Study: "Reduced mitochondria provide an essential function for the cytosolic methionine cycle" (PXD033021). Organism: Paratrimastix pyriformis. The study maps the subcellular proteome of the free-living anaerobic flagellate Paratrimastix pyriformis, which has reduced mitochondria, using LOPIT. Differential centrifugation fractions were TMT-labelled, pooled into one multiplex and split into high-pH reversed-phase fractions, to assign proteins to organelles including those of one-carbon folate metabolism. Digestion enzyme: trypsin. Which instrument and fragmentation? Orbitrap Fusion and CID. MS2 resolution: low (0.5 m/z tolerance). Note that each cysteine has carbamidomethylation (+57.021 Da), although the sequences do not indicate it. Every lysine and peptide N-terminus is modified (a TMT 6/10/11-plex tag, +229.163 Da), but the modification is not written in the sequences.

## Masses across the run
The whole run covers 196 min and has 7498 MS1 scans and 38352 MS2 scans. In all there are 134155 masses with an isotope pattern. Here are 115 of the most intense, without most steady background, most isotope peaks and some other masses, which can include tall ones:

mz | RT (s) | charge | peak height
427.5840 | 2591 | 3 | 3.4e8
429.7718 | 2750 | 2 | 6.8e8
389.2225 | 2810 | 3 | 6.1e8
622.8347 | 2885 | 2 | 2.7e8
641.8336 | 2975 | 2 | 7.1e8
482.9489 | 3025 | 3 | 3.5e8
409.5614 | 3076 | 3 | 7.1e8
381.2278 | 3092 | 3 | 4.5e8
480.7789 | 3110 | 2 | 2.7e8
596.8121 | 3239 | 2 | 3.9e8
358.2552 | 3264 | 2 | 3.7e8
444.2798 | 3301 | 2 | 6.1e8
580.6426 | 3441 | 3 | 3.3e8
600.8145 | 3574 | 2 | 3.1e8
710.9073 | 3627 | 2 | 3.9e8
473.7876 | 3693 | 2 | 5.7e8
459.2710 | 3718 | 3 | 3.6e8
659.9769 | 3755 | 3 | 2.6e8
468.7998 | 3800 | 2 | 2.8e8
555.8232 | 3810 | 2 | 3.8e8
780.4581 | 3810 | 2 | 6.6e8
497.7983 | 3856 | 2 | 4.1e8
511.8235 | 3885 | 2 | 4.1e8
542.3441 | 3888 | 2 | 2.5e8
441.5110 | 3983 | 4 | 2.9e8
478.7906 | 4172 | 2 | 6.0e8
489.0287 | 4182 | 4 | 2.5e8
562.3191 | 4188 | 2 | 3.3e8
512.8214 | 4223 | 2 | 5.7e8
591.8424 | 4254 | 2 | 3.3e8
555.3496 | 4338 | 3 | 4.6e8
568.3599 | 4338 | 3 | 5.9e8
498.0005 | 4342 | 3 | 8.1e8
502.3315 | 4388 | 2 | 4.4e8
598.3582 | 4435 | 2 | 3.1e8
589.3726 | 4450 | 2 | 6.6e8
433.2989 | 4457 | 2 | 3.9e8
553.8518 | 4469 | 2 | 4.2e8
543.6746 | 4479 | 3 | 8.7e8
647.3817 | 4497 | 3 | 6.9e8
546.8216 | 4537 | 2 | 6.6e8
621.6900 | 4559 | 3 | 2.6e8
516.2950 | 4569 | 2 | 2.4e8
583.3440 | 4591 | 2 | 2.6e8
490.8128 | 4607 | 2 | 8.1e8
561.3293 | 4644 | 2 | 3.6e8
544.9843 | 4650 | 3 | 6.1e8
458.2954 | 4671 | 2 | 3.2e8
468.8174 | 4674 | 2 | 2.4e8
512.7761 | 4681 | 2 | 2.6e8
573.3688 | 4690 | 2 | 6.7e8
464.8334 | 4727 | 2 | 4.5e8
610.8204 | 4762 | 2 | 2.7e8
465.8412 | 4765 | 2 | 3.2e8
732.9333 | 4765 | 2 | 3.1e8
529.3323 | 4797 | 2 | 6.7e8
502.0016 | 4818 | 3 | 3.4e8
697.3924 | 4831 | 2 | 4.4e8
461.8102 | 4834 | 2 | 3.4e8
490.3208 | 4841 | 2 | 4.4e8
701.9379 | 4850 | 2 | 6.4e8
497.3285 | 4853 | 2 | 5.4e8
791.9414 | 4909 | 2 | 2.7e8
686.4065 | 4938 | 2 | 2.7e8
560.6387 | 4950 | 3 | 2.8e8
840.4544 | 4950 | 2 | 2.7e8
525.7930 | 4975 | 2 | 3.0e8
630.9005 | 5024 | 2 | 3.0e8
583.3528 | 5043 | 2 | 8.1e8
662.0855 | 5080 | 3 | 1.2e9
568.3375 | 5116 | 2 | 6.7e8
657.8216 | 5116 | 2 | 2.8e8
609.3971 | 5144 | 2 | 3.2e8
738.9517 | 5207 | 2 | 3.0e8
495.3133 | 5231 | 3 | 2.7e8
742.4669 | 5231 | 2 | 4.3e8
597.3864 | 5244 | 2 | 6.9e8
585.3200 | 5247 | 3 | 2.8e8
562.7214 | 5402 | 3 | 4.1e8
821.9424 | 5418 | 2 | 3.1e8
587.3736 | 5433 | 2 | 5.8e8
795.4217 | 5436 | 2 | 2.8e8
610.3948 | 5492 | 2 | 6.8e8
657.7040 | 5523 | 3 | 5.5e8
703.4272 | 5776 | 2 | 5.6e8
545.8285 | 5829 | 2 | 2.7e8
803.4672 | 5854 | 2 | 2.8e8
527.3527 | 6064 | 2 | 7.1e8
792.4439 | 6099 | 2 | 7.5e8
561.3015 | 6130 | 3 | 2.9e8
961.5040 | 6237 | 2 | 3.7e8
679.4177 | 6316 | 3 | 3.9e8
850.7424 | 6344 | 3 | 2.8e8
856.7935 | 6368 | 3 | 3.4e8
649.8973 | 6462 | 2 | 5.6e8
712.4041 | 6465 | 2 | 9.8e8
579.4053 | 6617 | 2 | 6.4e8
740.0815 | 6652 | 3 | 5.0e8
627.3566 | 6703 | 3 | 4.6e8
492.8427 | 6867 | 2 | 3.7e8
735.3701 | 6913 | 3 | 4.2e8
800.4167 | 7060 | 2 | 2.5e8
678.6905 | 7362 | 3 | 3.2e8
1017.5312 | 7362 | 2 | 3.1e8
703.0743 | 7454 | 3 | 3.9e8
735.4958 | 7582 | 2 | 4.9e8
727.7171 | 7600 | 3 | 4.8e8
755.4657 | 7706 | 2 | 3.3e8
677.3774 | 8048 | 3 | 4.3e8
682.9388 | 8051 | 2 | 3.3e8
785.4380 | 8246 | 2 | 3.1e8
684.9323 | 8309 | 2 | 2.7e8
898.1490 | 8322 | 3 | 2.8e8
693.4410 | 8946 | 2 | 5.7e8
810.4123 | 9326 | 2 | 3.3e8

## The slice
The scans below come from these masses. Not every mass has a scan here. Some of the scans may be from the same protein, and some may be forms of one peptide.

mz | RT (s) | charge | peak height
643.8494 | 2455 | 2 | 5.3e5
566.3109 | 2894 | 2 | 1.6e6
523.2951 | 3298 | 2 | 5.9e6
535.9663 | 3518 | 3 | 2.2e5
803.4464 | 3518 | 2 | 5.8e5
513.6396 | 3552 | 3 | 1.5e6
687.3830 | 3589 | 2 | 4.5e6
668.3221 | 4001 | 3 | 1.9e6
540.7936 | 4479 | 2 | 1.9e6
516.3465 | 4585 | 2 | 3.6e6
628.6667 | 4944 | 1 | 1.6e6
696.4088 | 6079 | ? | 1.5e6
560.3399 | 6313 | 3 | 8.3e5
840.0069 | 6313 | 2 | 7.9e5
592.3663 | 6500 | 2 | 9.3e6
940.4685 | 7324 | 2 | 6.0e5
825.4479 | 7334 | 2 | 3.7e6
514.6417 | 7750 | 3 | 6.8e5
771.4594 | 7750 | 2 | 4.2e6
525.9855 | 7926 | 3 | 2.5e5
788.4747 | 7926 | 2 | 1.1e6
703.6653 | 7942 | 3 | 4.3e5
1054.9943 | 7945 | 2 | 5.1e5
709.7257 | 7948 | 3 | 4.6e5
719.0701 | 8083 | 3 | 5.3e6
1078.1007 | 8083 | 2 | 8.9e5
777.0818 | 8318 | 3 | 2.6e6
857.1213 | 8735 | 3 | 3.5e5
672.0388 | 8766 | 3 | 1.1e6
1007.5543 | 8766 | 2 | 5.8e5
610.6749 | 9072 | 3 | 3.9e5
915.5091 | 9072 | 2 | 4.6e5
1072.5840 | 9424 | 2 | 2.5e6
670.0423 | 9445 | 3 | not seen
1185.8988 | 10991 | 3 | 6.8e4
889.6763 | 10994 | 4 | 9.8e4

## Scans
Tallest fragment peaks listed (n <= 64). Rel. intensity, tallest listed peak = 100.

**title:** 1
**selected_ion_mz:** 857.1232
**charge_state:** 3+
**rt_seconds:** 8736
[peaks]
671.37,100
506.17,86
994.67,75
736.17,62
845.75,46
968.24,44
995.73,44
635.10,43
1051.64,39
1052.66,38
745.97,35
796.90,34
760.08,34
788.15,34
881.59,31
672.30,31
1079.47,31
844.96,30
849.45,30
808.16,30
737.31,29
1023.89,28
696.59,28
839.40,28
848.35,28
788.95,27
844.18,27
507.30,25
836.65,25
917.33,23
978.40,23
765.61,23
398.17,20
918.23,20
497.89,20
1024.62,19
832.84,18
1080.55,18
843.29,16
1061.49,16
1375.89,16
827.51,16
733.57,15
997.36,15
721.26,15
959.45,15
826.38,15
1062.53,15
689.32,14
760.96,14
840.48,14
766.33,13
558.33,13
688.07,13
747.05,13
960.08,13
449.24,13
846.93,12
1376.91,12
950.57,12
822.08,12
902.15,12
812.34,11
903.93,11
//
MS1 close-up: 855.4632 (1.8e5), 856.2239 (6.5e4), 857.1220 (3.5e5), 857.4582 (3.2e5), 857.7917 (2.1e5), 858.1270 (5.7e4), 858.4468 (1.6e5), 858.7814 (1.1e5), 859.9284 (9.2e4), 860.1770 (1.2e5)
Candidate sequences:
- TVGALPLLGPQDVTELTEGCNR: 0.99
Protein: Linear gramicidin synthase subunit C (PAPYR_2616, A0ABQ8UQN4)
Peak identities: 449.24 (y3), 506.17 (y4), 507.30 (y4 M+1), 558.33 (b4), 635.10 (y5), 671.37 (b5), 672.30 (b5 M+1), 696.59 (b12 2+), 736.17 (y6), 737.31 (y6 M+1), 745.97 (b13 2+), 760.08 (y13 2+), 788.15 (y14 2+), 796.90 (b14 2+), 844.96 (y15 2+), 849.45 (y7), 881.59 (b7), 968.24 (b17 2+), 978.40 (y8), 994.67 (b8), 995.73 (b8 M+1), 1051.64 (b9), 1079.47 (y9), 1080.55 (y9 M+1)

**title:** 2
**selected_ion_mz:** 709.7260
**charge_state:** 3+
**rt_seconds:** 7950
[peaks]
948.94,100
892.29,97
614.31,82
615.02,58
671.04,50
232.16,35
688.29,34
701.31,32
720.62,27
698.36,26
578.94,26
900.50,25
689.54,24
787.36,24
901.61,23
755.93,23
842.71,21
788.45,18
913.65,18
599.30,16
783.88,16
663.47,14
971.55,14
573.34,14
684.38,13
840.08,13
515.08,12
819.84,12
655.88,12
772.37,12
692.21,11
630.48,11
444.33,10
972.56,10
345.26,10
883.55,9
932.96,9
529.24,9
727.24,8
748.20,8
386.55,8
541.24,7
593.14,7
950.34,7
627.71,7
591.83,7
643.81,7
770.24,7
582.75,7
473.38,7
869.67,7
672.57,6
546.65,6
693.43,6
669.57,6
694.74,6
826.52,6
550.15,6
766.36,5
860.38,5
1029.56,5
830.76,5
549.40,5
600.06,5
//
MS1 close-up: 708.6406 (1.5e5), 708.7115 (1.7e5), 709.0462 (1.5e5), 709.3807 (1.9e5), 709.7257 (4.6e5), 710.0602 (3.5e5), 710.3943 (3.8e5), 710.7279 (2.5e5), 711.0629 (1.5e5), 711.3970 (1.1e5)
Candidate sequences:
- EGLTAAQQQALVDEVLGR: 0.99
Protein: a variant or close relative of Linear gramicidin synthase subunit C (PAPYR_2616, A0ABQ8UQN4)
Peak identities: 232.16 (y2), 345.26 (y3), 444.33 (y4), 529.24 (b3), 573.34 (y5), 578.94 (b9 2+), 614.31 (y11 2+ or b10 2+), 630.48 (b4), 671.04 (b11 2+), 688.29 (y6), 701.31 (b5), 720.62 (b12 2+), 772.37 (b6), 787.36 (y7), 842.71 (b14 2+), 892.29 (b15 2+), 900.50 (y8 or b7), 948.94 (b16 2+), 971.55 (y9), 972.56 (y9 M+1)

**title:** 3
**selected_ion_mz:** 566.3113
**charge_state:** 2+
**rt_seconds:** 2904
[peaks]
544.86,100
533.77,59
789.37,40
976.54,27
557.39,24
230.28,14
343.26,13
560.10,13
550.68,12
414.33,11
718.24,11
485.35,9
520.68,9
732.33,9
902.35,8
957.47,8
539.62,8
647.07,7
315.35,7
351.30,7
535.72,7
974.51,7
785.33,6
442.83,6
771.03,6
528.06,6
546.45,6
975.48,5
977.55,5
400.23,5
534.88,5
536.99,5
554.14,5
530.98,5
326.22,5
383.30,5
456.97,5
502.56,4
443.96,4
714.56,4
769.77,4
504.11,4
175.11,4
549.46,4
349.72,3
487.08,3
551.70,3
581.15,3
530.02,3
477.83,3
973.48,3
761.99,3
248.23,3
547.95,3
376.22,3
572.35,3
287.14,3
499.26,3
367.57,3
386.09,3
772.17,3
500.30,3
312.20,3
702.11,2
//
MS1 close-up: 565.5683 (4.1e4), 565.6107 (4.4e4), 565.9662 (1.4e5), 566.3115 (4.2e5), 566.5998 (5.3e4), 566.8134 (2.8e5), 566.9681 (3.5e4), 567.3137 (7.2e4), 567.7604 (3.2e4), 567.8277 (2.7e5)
Candidate sequences:
- LAASCGPAR: 0.99
Protein: Linear gramicidin synthase subunit C (PAPYR_2616, A0ABQ8UQN4)
Peak identities: 175.11 (y1), 326.22 (y3-NH3), 343.26 (b1 or y3), 400.23 (y4), 414.33 (b2), 485.35 (b3), 557.39 (p-H2O 2+), 560.10 (y5), 572.35 (b4), 718.24 (y7), 732.33 (b5), 789.37 (y8), 957.47 (b8)

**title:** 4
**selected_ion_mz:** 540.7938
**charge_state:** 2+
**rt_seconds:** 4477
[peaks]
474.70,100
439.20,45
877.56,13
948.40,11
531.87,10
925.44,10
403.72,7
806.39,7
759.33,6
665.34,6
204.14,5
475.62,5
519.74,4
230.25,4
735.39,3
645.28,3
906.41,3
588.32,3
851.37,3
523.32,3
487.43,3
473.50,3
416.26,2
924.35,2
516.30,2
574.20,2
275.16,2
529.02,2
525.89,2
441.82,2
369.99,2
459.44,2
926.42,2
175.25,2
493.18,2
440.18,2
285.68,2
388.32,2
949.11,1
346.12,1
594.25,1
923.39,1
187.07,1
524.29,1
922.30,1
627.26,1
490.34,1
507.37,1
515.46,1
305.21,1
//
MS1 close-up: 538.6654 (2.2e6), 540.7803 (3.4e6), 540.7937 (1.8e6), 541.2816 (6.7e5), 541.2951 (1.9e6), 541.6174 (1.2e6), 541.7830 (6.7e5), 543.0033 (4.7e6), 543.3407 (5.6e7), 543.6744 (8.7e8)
Candidate sequences:
- WASANFR: 0.90
Protein: Linear gramicidin synthase subunit C (PAPYR_2616, A0ABQ8UQN4)
Peak identities: 416.26 (b1), 531.87 (p-H2O 2+), 574.20 (b3), 645.28 (b4), 665.34 (y6), 759.33 (b5), 906.41 (b6)

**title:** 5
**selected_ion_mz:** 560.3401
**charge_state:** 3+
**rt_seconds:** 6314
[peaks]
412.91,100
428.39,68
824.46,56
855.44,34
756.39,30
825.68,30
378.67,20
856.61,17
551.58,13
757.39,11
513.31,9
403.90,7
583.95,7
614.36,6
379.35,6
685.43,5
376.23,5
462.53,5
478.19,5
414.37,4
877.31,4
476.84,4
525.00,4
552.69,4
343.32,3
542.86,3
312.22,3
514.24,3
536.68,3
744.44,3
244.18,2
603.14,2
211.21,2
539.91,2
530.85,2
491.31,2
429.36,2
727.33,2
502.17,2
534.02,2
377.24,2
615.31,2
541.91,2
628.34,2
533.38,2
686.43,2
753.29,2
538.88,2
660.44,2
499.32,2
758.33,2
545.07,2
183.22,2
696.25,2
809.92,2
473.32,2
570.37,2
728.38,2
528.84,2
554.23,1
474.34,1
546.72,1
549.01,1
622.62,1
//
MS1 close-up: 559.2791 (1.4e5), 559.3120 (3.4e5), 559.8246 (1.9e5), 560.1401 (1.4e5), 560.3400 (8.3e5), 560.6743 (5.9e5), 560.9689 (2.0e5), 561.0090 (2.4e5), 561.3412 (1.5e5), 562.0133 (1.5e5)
Candidate sequences:
- AVVEGAVPLTPIQR: 0.99
Protein: Linear gramicidin synthase subunit C (PAPYR_2616, A0ABQ8UQN4)
Peak identities: 378.67 (b6 2+), 412.91 (y7 2+), 428.39 (b7 2+), 476.84 (b8 2+), 513.31 (y4), 514.24 (y4 M+1), 583.95 (b10 2+), 614.36 (y5), 615.31 (y5 M+1), 685.43 (b5), 686.43 (b5 M+1), 727.33 (y6), 756.39 (b6), 757.39 (b6 M+1), 824.46 (y7), 855.44 (b7), 856.61 (b7 M+1)

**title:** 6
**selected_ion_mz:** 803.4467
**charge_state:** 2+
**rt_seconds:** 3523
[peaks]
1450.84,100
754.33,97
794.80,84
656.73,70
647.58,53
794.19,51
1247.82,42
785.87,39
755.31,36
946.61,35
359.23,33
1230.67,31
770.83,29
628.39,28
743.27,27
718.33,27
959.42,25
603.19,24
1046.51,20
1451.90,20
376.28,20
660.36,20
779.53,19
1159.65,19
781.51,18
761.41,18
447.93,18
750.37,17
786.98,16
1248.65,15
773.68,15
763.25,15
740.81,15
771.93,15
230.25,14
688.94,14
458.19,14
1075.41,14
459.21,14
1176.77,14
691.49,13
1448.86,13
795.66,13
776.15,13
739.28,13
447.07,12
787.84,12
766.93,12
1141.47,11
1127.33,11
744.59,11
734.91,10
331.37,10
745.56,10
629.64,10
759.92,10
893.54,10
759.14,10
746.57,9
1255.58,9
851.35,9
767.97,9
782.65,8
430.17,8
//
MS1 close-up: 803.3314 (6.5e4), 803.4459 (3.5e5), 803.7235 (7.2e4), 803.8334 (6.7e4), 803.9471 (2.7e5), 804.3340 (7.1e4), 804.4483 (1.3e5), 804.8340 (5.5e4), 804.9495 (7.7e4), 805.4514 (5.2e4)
Candidate sequences:
- EATENNASLAK: 0.99
Protein: Linear gramicidin synthase subunit C (PAPYR_2616, A0ABQ8UQN4)
Peak identities: 331.37 (a1), 359.23 (b1), 376.28 (y1), 430.17 (b2), 647.58 (y4), 660.36 (b4), 794.80 (p-H2O 2+), 946.61 (y7), 959.42 (b7), 1046.51 (b8), 1159.65 (b9), 1176.77 (y9), 1230.67 (b10), 1247.82 (y10), 1248.65 (y10 M+1)

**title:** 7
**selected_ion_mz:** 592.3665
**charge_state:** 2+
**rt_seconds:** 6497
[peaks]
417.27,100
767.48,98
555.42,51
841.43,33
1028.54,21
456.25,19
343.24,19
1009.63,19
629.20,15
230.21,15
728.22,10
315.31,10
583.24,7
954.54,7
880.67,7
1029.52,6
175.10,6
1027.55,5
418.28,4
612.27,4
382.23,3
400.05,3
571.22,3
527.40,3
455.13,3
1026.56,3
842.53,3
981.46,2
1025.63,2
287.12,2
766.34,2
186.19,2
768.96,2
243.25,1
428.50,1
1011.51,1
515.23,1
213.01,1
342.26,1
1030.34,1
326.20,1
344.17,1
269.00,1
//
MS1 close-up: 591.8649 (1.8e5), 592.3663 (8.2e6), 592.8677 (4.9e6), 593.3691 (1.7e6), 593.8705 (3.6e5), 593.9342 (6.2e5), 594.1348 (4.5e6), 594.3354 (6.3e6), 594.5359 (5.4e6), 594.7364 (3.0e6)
Candidate sequences:
- ILVPDLER: 0.99
Protein: Linear gramicidin synthase subunit C (PAPYR_2616, A0ABQ8UQN4)
Peak identities: 175.10 (y1), 315.31 (a1 or y5 2+), 343.24 (b1), 417.27 (y3), 418.28 (y3 M+1), 456.25 (b2), 527.40 (a3), 555.42 (b3), 612.27 (y5-NH3), 629.20 (y5), 728.22 (y6), 767.48 (b5), 841.43 (y7), 842.53 (y7 M+1), 880.67 (b6), 1009.63 (b7)

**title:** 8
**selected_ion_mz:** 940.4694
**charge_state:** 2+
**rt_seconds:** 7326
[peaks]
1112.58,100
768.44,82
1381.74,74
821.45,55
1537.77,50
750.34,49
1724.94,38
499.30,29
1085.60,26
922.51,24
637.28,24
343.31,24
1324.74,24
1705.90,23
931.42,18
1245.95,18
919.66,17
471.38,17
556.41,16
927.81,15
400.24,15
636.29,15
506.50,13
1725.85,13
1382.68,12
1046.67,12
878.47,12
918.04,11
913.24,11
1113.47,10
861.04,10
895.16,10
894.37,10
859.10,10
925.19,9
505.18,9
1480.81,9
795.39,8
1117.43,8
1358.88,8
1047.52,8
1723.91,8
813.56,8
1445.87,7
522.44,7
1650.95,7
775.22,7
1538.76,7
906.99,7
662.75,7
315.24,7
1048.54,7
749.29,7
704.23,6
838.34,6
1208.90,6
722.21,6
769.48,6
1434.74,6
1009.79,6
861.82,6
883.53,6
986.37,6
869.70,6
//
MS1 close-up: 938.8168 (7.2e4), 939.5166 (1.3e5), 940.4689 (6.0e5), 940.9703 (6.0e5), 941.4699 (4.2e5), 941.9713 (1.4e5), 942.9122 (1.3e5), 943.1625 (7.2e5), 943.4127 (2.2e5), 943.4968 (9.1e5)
Candidate sequences:
- LGVGPDSMVCLSMER: 0.99
Protein: Linear gramicidin synthase subunit C (PAPYR_2616, A0ABQ8UQN4)
Peak identities: 315.24 (a1), 343.31 (b1), 400.24 (b2), 471.38 (a3), 499.30 (b3), 505.18 (y4-NH3), 522.44 (y4), 556.41 (b4), 662.75 (y11 2+), 750.34 (b6-H2O), 768.44 (b6), 795.39 (y6), 894.37 (y7), 931.42 (p-H2O 2+), 986.37 (b8), 1085.60 (b9), 1112.58 (y9), 1113.47 (y9 M+1), 1324.74 (y11), 1358.88 (b11), 1381.74 (y12), 1382.68 (y12 M+1), 1445.87 (b12), 1480.81 (y13), 1537.77 (y14), 1538.76 (y14 M+1), 1705.90 (b14)

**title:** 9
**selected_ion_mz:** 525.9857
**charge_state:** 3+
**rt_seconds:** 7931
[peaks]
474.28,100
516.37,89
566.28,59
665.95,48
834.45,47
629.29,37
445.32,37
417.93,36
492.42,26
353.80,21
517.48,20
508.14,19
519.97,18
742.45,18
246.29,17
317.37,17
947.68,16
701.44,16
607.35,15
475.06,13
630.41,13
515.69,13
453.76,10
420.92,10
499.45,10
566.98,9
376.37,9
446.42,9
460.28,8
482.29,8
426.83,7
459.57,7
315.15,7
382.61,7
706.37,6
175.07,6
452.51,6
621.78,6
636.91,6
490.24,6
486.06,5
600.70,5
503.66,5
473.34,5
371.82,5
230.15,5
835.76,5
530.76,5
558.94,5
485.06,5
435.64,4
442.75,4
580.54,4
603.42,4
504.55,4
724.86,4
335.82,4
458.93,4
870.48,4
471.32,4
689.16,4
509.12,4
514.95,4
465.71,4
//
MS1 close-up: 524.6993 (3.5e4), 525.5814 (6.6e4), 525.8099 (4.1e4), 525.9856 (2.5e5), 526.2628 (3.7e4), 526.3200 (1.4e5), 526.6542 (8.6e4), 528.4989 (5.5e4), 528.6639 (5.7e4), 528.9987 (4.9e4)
Candidate sequences:
- LTYVQLLAQAAR: 0.99
Protein: Linear gramicidin synthase subunit C (PAPYR_2616, A0ABQ8UQN4)
Peak identities: 175.07 (y1), 246.29 (y2), 317.37 (y3), 353.80 (b4 2+), 371.82 (y7 2+), 417.93 (b5 2+), 445.32 (y4), 446.42 (y4 M+1), 474.28 (b6 2+), 499.45 (y5-NH3), 516.37 (y5), 517.48 (y5 M+1), 566.28 (b8 2+), 607.35 (b3), 629.29 (y6), 665.95 (b10 2+), 701.44 (b11 2+), 706.37 (b4), 742.45 (y7), 834.45 (b5), 870.48 (y8), 947.68 (b6)

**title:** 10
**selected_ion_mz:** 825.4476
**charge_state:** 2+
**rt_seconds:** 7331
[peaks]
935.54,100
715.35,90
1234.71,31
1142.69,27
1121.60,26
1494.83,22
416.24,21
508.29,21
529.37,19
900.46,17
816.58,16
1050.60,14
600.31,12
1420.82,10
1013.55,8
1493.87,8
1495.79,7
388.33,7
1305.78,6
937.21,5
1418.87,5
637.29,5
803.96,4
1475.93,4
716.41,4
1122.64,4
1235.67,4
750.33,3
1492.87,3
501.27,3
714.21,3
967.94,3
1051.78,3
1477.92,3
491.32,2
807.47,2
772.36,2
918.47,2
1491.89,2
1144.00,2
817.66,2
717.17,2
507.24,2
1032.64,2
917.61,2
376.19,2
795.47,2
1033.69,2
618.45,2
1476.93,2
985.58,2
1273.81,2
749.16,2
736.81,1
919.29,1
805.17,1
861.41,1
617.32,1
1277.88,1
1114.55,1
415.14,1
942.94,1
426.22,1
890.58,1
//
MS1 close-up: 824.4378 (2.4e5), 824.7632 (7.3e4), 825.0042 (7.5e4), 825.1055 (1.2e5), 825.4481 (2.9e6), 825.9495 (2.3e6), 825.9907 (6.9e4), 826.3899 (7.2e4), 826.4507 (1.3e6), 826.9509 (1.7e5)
Candidate sequences:
- WLADGQIEYLGR: 0.99
Protein: Linear gramicidin synthase subunit C (PAPYR_2616, A0ABQ8UQN4)
Peak identities: 388.33 (a1), 416.24 (b1), 491.32 (y4-NH3), 501.27 (a2), 508.29 (y4), 529.37 (b2), 600.31 (b3), 637.29 (y5), 715.35 (b4), 716.41 (b4 M+1), 750.33 (y6), 772.36 (b5), 816.58 (p-H2O 2+), 900.46 (b6), 918.47 (y8-NH3), 919.29 (y8-NH3 M+1), 935.54 (y8), 1013.55 (b7), 1050.60 (y9), 1051.78 (y9 M+1), 1121.60 (y10), 1122.64 (y10 M+1), 1142.69 (b8), 1234.71 (y11), 1235.67 (y11 M+1), 1305.78 (b9), 1418.87 (b10), 1475.93 (b11), 1476.93 (b11 M+1)

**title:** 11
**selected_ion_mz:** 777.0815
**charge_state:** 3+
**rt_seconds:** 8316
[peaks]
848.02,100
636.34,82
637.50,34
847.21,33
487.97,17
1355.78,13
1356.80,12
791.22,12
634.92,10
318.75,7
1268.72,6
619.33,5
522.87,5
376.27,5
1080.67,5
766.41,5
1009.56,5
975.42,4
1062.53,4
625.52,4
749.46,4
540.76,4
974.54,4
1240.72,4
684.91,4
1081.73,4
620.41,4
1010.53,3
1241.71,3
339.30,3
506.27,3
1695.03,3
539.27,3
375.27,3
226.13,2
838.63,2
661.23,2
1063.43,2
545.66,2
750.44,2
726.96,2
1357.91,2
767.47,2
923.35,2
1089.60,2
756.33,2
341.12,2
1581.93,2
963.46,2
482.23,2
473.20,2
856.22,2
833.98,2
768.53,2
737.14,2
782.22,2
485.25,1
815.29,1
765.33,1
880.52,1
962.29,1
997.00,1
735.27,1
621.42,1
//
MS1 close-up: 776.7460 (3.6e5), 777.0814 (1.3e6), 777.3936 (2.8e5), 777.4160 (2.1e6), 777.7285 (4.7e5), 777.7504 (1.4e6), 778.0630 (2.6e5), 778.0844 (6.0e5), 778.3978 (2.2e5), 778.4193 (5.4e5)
Candidate sequences:
- YLLFGGEACDPQLPYK: 0.99
Protein: Linear gramicidin synthase subunit C (PAPYR_2616, A0ABQ8UQN4)
Peak identities: 318.75 (y3 2+), 375.27 (y4 2+), 376.27 (y1), 487.97 (y6 2+), 506.27 (b2), 539.27 (y2), 540.76 (b8 2+), 625.52 (y8 2+), 636.34 (y3), 637.50 (y3 M+1), 726.96 (b11 2+), 749.46 (y4), 750.44 (y4 M+1), 766.41 (b4), 767.47 (b4 M+1), 791.22 (b12 2+), 838.63 (b13-H2O 2+), 847.21 (b13 2+), 880.52 (b6), 974.54 (y6), 1009.56 (b7), 1010.53 (b7 M+1), 1062.53 (b8-H2O), 1063.43 (b8-H2O M+1), 1080.67 (b8), 1081.73 (b8 M+1), 1089.60 (y7), 1240.72 (b9), 1241.71 (b9 M+1), 1355.78 (b10), 1356.80 (b10 M+1)

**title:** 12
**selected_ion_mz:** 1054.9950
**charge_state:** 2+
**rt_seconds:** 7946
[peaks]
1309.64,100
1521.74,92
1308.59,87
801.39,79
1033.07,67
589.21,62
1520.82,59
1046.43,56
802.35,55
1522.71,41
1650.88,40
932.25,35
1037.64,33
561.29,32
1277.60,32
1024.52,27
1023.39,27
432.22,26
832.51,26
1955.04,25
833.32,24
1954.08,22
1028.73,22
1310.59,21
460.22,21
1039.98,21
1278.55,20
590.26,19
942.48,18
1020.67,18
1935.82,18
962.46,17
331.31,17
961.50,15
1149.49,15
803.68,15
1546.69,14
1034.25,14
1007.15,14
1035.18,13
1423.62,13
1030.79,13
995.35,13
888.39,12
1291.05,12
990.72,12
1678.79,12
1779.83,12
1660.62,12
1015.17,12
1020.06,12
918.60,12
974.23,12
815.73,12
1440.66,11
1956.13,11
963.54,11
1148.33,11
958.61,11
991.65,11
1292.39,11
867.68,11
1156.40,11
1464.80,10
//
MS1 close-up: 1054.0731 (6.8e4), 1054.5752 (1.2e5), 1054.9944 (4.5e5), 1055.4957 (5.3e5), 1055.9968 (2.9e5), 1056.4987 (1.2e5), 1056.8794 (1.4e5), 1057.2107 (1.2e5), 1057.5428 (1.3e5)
Candidate sequences:
- TEEPDSMEEWTLWAR: 0.99
Protein: Linear gramicidin synthase subunit C (PAPYR_2616, A0ABQ8UQN4)
Peak identities: 331.31 (b1), 432.22 (y3 or a2), 460.22 (b2), 561.29 (a3), 589.21 (b3), 590.26 (b3 M+1), 801.39 (b5), 832.51 (y6), 888.39 (b6), 961.50 (y7), 1046.43 (p-H2O 2+), 1277.60 (b9), 1278.55 (b9 M+1), 1308.59 (y10), 1423.62 (y11), 1520.82 (y12), 1546.69 (b11-H2O)

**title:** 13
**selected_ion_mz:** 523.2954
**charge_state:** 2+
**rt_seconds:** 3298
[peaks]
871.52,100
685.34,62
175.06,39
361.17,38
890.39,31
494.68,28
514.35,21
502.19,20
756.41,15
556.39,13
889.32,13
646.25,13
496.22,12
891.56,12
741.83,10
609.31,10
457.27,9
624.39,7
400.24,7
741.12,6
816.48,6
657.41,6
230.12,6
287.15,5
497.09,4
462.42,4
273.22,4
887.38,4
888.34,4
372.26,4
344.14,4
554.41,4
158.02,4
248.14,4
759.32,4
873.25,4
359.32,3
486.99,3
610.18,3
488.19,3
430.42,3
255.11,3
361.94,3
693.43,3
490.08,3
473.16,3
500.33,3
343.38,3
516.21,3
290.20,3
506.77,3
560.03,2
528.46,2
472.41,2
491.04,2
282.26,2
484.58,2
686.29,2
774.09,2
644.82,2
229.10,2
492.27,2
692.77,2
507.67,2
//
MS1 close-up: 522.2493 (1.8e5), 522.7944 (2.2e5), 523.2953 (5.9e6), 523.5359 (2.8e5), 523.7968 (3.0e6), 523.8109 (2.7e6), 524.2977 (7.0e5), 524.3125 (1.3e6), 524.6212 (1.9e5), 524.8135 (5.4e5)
Candidate sequences:
- GLGVEADR: 0.99
Protein: Linear gramicidin synthase subunit C (PAPYR_2616, A0ABQ8UQN4)
Peak identities: 158.02 (y1-NH3), 175.06 (y1), 287.15 (b1), 290.20 (y2), 344.14 (y3-NH3), 361.17 (y3), 372.26 (a2), 400.24 (b2), 457.27 (b3), 473.16 (y4-NH3), 514.35 (p-H2O 2+), 556.39 (b4), 646.25 (y6), 657.41 (a5), 685.34 (b5), 686.29 (b5 M+1), 756.41 (b6), 759.32 (y7), 871.52 (b7)

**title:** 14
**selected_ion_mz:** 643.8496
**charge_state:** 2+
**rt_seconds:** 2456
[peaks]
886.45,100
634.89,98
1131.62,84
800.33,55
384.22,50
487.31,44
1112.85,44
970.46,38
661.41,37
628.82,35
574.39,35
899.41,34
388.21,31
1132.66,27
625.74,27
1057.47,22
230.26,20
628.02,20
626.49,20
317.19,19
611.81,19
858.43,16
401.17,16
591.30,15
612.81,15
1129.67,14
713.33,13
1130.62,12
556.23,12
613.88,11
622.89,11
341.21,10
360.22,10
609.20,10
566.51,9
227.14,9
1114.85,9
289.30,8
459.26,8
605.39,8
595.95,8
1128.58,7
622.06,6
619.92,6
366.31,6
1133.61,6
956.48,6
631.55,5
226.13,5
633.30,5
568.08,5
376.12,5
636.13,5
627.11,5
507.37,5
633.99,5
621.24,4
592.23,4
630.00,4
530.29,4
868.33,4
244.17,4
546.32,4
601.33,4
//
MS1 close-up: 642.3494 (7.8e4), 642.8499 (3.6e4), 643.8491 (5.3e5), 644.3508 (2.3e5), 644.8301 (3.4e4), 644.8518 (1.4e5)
Candidate sequences:
- SAVSSPQPER: 0.99
Protein: Linear gramicidin synthase subunit C (PAPYR_2616, A0ABQ8UQN4)
Peak identities: 289.30 (a1), 317.19 (b1), 360.22 (a2), 384.22 (y3-NH3), 388.21 (b2), 401.17 (y3), 459.26 (a3), 487.31 (b3), 546.32 (a4), 556.23 (b4-H2O), 574.39 (b4), 609.20 (y5-NH3), 633.30 (a5), 634.89 (p-H2O 2+), 661.41 (b5), 713.33 (y6), 800.33 (y7), 858.43 (a7), 886.45 (b7), 899.41 (y8), 970.46 (y9)

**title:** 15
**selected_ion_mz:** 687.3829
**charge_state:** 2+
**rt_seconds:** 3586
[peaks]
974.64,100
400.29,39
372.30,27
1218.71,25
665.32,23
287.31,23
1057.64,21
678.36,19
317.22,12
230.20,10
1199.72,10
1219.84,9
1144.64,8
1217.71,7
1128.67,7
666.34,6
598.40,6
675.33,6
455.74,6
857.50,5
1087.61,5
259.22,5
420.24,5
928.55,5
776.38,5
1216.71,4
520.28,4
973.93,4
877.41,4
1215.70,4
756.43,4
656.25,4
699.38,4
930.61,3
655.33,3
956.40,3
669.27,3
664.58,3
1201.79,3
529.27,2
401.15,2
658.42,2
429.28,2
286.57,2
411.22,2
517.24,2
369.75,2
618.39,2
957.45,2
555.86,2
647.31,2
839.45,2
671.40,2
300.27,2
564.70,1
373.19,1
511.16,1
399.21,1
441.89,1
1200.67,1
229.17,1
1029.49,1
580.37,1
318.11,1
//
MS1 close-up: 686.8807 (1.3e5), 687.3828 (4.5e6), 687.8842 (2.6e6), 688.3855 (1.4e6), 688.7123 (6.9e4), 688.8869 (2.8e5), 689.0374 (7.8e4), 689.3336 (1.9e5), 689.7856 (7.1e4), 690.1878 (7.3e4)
Candidate sequences:
- GLPTTGTAEAAR: 0.99
Protein: Linear gramicidin synthase subunit C (PAPYR_2616, A0ABQ8UQN4)
Peak identities: 259.22 (a1), 287.31 (b1), 317.22 (y3), 372.30 (a2), 400.29 (b2), 401.15 (b2 M+1), 598.40 (b4), 658.42 (y7-NH3), 675.33 (y7), 678.36 (p-H2O 2+), 699.38 (b5), 756.43 (b6), 776.38 (y8), 857.50 (b7), 877.41 (y9), 928.55 (b8), 974.64 (y10), 1057.64 (b9), 1087.61 (y11), 1128.67 (b10), 1199.72 (b11), 1200.67 (b11 M+1)

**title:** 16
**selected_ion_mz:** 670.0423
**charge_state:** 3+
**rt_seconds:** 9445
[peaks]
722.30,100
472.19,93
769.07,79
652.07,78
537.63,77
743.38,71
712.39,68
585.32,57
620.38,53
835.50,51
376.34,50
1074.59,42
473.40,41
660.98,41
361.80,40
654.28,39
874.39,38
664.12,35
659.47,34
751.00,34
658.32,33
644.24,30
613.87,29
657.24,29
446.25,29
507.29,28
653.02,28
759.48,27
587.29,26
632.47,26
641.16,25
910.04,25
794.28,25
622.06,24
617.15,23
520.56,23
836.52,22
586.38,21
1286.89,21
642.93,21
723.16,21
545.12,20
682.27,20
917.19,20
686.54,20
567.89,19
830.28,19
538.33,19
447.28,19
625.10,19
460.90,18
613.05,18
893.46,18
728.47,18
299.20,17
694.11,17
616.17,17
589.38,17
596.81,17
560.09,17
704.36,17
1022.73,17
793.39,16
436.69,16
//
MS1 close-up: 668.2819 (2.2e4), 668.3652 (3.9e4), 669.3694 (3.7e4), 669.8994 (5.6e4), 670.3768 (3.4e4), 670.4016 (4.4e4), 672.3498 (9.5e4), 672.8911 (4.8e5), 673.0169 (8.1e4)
Candidate sequences:
- TLAEVMAEVLHLPAER: 0.99
Protein: Linear gramicidin synthase subunit C (PAPYR_2616, A0ABQ8UQN4)
Peak identities: 361.80 (y6 2+), 472.19 (y4), 537.63 (b8 2+), 560.09 (y15 3+), 567.89 (y10 2+), 585.32 (y5), 586.38 (y5 M+1), 587.29 (b9 2+), 644.24 (b4), 664.12 (p-H2O 3+), 704.36 (y6-H2O), 712.39 (b11 2+), 722.30 (y6), 723.16 (y6 M+1), 743.38 (b5), 769.07 (b12 2+), 835.50 (y7), 836.52 (y7 M+1), 874.39 (b6), 1074.59 (b8)

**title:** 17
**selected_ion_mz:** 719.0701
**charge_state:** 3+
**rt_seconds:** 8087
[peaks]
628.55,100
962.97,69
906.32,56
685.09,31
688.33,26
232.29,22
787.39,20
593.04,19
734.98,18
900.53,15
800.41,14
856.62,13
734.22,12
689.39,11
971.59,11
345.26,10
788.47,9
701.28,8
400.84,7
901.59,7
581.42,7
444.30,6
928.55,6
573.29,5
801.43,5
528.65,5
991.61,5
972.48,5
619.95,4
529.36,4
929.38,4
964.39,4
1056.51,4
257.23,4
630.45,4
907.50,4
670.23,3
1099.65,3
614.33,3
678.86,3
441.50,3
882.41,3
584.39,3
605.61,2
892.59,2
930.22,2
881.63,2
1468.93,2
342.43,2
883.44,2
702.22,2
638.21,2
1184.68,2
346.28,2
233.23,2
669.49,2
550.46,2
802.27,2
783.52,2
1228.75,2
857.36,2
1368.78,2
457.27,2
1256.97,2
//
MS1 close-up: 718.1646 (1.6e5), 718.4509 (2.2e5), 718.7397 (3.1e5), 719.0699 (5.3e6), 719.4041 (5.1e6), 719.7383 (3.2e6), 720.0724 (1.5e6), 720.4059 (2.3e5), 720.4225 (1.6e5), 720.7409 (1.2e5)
Candidate sequences:
- EGLTAVQQQALVDEVLGR: 0.99
Protein: Linear gramicidin synthase subunit C (PAPYR_2616, A0ABQ8UQN4)
Peak identities: 232.29 (y2), 345.26 (y3), 444.30 (y4), 529.36 (b3), 573.29 (y5), 593.04 (b9 2+), 614.33 (y11 2+), 628.55 (b10 2+), 630.45 (b4), 678.86 (y12 2+), 685.09 (b11 2+), 688.33 (y6), 689.39 (y6 M+1), 701.28 (b5), 702.22 (b5 M+1), 734.22 (b12 2+), 787.39 (y7), 788.47 (y7 M+1), 800.41 (b6), 801.43 (b6 M+1), 856.62 (b14 2+), 900.53 (y8), 901.59 (y8 M+1), 906.32 (b15 2+), 928.55 (b7), 929.38 (b7 M+1), 962.97 (b16 2+), 971.59 (y9), 972.48 (y9 M+1), 1056.51 (b8), 1099.65 (y10), 1184.68 (b9), 1368.78 (b11)

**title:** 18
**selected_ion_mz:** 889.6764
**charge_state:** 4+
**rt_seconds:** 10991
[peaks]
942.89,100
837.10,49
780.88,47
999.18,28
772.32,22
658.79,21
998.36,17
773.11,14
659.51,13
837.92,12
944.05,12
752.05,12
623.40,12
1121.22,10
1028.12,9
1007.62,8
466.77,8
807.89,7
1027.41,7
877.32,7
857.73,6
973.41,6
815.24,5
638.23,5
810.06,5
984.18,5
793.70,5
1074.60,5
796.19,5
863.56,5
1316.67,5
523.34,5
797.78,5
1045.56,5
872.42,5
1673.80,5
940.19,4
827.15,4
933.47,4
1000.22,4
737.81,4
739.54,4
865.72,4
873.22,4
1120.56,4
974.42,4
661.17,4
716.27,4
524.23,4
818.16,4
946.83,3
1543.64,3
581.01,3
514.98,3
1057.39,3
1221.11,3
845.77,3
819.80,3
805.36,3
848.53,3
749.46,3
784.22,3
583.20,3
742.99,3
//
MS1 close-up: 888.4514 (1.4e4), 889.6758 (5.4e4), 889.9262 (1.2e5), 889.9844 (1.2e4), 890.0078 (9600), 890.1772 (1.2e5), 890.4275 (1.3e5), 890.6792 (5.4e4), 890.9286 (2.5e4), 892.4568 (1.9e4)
Candidate sequences:
- FVPDPFIAEAWGLPATAPPMNMYATGDMCR: 0.90
Protein: Linear gramicidin synthase subunit C (PAPYR_2616, A0ABQ8UQN4)
Peak identities: 623.40 (b9 2+), 638.23 (y5), 658.79 (b10 2+), 752.05 (b11 2+), 772.32 (y13 2+), 780.88 (b12 2+), 807.89 (y14 2+), 837.10 (b13 2+), 942.89 (y17 2+), 973.41 (y8), 974.42 (y8 M+1), 999.18 (y18 2+), 1045.56 (b7), 1120.56 (y20 2+), 1316.67 (b10), 1543.64 (y13)

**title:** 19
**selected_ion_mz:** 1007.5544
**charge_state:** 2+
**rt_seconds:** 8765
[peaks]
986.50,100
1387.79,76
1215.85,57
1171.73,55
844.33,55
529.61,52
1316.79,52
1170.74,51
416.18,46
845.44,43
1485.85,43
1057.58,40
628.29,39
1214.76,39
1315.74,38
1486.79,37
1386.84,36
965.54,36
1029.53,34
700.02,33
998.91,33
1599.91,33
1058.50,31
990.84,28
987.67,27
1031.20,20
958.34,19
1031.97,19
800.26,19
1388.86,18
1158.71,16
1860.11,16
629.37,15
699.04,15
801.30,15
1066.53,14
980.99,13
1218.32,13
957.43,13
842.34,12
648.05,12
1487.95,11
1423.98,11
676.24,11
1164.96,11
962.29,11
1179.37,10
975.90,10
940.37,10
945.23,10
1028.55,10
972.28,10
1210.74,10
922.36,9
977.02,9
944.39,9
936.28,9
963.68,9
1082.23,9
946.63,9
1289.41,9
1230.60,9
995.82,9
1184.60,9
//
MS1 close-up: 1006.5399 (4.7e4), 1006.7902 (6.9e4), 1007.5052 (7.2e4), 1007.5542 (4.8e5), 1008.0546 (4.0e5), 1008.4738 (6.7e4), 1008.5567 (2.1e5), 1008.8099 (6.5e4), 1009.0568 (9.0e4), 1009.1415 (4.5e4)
Candidate sequences:
- WLVATGEALPAVLCER: 0.99
Protein: Linear gramicidin synthase subunit C (PAPYR_2616, A0ABQ8UQN4)
Peak identities: 416.18 (b1), 529.61 (b2), 628.29 (b3), 629.37 (b3 M+1), 676.24 (y5), 800.26 (y15 2+ or b5), 844.33 (y7), 957.43 (y8), 986.50 (b7), 987.67 (b7 M+1), 998.91 (p-H2O 2+), 1028.55 (y9), 1057.58 (b8), 1058.50 (b8 M+1), 1170.74 (b9), 1214.76 (y11), 1315.74 (y12), 1386.84 (y13), 1485.85 (y14), 1486.79 (y14 M+1)

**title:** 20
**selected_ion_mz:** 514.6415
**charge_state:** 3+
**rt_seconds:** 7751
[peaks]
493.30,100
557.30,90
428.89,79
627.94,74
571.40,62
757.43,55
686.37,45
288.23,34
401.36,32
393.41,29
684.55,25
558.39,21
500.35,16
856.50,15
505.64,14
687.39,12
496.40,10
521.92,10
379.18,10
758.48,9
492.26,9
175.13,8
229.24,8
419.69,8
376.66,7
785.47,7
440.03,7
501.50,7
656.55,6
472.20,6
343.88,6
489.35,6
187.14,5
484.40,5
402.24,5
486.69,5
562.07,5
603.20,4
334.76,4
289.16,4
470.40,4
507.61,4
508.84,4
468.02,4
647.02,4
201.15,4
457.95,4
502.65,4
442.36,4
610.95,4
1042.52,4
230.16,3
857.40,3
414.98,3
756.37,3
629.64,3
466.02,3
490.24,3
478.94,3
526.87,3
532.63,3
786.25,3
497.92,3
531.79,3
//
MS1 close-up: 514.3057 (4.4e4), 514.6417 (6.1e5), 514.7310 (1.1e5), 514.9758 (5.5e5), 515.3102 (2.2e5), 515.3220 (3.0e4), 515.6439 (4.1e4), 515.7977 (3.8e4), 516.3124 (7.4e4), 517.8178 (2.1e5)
Candidate sequences:
- IEVGEVEGVLLR: 0.99
Protein: Linear gramicidin synthase subunit C (PAPYR_2616, A0ABQ8UQN4)
Peak identities: 175.13 (y1), 201.15 (y3 2+), 288.23 (y2), 343.88 (y6 2+), 379.18 (b5 2+), 393.41 (y7 2+), 401.36 (y3), 402.24 (y3 M+1), 428.89 (b6 2+), 457.95 (y8 2+), 472.20 (b2), 493.30 (b7 2+), 500.35 (y4), 501.50 (y4 M+1), 521.92 (b8 2+), 557.30 (y5), 558.39 (y5 M+1), 571.40 (b3 or b9 2+), 627.94 (b10 2+), 684.55 (b11 2+), 686.37 (y6), 687.39 (y6 M+1), 757.43 (b5), 758.48 (b5 M+1), 785.47 (y7), 856.50 (b6), 857.40 (b6 M+1), 1042.52 (b8)

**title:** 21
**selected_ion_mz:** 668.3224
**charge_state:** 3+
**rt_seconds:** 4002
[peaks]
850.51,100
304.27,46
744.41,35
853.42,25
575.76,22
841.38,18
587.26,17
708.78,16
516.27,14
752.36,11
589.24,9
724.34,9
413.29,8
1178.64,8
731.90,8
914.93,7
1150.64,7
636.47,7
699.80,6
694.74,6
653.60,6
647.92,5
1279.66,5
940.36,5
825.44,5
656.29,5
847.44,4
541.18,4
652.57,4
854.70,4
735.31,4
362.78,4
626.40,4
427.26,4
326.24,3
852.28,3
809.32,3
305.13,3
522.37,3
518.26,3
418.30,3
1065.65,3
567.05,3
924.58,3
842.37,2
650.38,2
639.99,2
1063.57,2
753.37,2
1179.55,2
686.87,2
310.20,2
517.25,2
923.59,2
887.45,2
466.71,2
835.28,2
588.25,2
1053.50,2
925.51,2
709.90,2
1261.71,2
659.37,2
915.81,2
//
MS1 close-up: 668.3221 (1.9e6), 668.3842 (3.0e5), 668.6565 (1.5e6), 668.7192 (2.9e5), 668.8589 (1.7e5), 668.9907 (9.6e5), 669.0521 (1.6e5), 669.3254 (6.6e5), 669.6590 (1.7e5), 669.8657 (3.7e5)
Candidate sequences:
- CGAAYTPLDTHAPDER: 0.99
Protein: Linear gramicidin synthase subunit C (PAPYR_2616, A0ABQ8UQN4)
Peak identities: 304.27 (y2), 362.78 (y6 2+), 413.29 (y7 2+), 516.27 (y4), 517.25 (y4 M+1), 518.26 (b3), 575.76 (y10 2+), 587.26 (y5), 588.25 (y5 M+1), 589.24 (b4), 626.40 (y11 2+), 708.78 (b11 2+), 724.34 (y6), 744.41 (b12 2+), 752.36 (b5), 753.37 (b5 M+1), 825.44 (y7), 841.38 (b14-H2O 2+), 850.51 (b14 2+), 853.42 (b6), 914.93 (b15 2+), 940.36 (y8), 1053.50 (y9), 1063.57 (b8), 1150.64 (y10), 1178.64 (b9), 1179.55 (b9 M+1), 1279.66 (b10)

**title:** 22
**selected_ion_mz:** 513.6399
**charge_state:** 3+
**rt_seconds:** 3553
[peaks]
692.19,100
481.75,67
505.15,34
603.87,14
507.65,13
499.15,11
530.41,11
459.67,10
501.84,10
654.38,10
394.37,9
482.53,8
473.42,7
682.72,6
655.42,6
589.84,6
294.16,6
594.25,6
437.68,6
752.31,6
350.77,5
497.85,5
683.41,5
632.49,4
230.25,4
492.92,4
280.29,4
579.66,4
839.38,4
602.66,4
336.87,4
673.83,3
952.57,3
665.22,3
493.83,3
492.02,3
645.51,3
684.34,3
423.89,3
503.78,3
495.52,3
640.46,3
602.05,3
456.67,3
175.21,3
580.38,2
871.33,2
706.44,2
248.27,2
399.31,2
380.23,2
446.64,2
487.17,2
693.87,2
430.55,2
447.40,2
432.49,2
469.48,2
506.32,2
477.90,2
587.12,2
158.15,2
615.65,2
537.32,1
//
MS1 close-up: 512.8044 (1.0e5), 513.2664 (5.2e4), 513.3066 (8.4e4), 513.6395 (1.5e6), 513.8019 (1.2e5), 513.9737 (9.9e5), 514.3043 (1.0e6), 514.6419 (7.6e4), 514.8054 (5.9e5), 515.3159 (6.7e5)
Candidate sequences:
- KLSSAGGFTGR: 0.99
Protein: Linear gramicidin synthase subunit C (PAPYR_2616, A0ABQ8UQN4)
Peak identities: 175.21 (y1), 394.37 (b3 2+), 473.42 (b5 2+), 501.84 (b6 2+), 507.65 (p-H2O 3+), 530.41 (b7 2+), 537.32 (y5), 594.25 (y6), 603.87 (b8 2+), 654.38 (b9 2+), 665.22 (y7), 752.31 (y8), 839.38 (y9), 952.57 (y10)

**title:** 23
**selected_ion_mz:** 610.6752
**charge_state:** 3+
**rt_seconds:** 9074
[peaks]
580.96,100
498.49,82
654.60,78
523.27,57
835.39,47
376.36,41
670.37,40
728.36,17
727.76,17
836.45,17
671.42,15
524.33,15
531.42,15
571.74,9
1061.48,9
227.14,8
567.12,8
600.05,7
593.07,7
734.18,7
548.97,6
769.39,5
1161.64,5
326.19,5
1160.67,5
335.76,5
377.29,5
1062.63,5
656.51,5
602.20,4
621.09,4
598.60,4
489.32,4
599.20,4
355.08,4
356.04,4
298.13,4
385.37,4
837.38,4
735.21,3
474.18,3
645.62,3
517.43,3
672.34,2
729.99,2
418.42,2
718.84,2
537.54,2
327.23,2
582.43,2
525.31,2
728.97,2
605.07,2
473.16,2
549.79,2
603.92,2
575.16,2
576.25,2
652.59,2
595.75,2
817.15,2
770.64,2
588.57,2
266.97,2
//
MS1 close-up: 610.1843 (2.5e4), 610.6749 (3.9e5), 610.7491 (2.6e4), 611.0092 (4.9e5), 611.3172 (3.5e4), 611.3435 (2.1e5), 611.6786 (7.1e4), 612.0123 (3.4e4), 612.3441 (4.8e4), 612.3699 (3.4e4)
Candidate sequences:
- EDFLTPEVFFK: 0.99
Protein: Linear gramicidin synthase subunit C (PAPYR_2616, A0ABQ8UQN4)
Peak identities: 335.76 (y3 2+), 376.36 (y1), 377.29 (y1 M+1), 474.18 (b2), 498.49 (y6 2+), 523.27 (y2), 524.33 (y2 M+1), 531.42 (b7 2+), 548.97 (y7 2+), 571.74 (b8-H2O 2+), 580.96 (b8 2+), 654.60 (b9 2+), 670.37 (y3), 671.42 (y3 M+1), 718.84 (b10-H2O 2+), 728.36 (b10 2+), 769.39 (y4), 835.39 (b5), 836.45 (b5 M+1), 1061.48 (b7), 1062.63 (b7 M+1), 1160.67 (b8)

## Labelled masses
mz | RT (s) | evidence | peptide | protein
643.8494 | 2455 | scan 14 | SAVSSPQPER | Linear gramicidin synthase subunit C (A0ABQ8UQN4)
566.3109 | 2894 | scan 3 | LAASCGPAR | Linear gramicidin synthase subunit C (A0ABQ8UQN4)
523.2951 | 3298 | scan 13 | GLGVEADR | Linear gramicidin synthase subunit C (A0ABQ8UQN4)
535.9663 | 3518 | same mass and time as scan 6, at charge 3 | EATENNASLAK | Linear gramicidin synthase subunit C (A0ABQ8UQN4)
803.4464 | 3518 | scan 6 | EATENNASLAK | Linear gramicidin synthase subunit C (A0ABQ8UQN4)
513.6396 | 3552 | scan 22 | KLSSAGGFTGR | Linear gramicidin synthase subunit C (A0ABQ8UQN4)
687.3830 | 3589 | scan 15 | GLPTTGTAEAAR | Linear gramicidin synthase subunit C (A0ABQ8UQN4)
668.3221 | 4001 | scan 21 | CGAAYTPLDTHAPDER | Linear gramicidin synthase subunit C (A0ABQ8UQN4)
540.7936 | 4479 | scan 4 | WASANFR | Linear gramicidin synthase subunit C (A0ABQ8UQN4)
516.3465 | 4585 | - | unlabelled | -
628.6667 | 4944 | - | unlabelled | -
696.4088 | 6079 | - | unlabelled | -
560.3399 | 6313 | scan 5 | AVVEGAVPLTPIQR | Linear gramicidin synthase subunit C (A0ABQ8UQN4)
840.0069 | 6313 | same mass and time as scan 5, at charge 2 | AVVEGAVPLTPIQR | Linear gramicidin synthase subunit C (A0ABQ8UQN4)
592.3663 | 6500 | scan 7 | ILVPDLER | Linear gramicidin synthase subunit C (A0ABQ8UQN4)
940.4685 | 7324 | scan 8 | LGVGPDSMVCLSMER | Linear gramicidin synthase subunit C (A0ABQ8UQN4)
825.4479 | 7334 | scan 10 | WLADGQIEYLGR | Linear gramicidin synthase subunit C (A0ABQ8UQN4)
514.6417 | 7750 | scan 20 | IEVGEVEGVLLR | Linear gramicidin synthase subunit C (A0ABQ8UQN4)
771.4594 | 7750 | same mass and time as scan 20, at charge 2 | IEVGEVEGVLLR | Linear gramicidin synthase subunit C (A0ABQ8UQN4)
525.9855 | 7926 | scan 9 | LTYVQLLAQAAR | Linear gramicidin synthase subunit C (A0ABQ8UQN4)
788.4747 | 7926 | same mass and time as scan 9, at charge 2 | LTYVQLLAQAAR | Linear gramicidin synthase subunit C (A0ABQ8UQN4)
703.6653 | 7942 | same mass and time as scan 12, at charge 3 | TEEPDSMEEWTLWAR | Linear gramicidin synthase subunit C (A0ABQ8UQN4)
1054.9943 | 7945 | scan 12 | TEEPDSMEEWTLWAR | Linear gramicidin synthase subunit C (A0ABQ8UQN4)
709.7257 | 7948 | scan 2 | EGLTAAQQQALVDEVLGR | a variant or close relative of Linear gramicidin synthase subunit C (A0ABQ8UQN4)
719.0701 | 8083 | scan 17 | EGLTAVQQQALVDEVLGR | Linear gramicidin synthase subunit C (A0ABQ8UQN4)
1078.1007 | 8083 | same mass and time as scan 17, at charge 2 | EGLTAVQQQALVDEVLGR | Linear gramicidin synthase subunit C (A0ABQ8UQN4)
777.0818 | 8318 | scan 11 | YLLFGGEACDPQLPYK | Linear gramicidin synthase subunit C (A0ABQ8UQN4)
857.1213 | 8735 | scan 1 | TVGALPLLGPQDVTELTEGCNR | Linear gramicidin synthase subunit C (A0ABQ8UQN4)
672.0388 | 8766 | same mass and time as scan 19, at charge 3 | WLVATGEALPAVLCER | Linear gramicidin synthase subunit C (A0ABQ8UQN4)
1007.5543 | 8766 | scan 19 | WLVATGEALPAVLCER | Linear gramicidin synthase subunit C (A0ABQ8UQN4)
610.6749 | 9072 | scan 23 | EDFLTPEVFFK | Linear gramicidin synthase subunit C (A0ABQ8UQN4)
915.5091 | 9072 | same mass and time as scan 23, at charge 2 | EDFLTPEVFFK | Linear gramicidin synthase subunit C (A0ABQ8UQN4)
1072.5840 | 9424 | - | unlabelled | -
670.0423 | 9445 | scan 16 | TLAEVMAEVLHLPAER | Linear gramicidin synthase subunit C (A0ABQ8UQN4)
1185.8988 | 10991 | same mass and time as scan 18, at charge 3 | FVPDPFIAEAWGLPATAPPMNMYATGDMCR | Linear gramicidin synthase subunit C (A0ABQ8UQN4)
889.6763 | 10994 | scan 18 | FVPDPFIAEAWGLPATAPPMNMYATGDMCR | Linear gramicidin synthase subunit C (A0ABQ8UQN4)

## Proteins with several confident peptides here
- Scans 1, 2, 3, 4, 5, 6, 7, 8, 9, 10, 11, 12, 13, 14, 15, 16, 17, 18, 19, 20, 21, 22 and 23: 23 peptides of Linear gramicidin synthase subunit C (PAPYR_2616, A0ABQ8UQN4) or of its close relatives.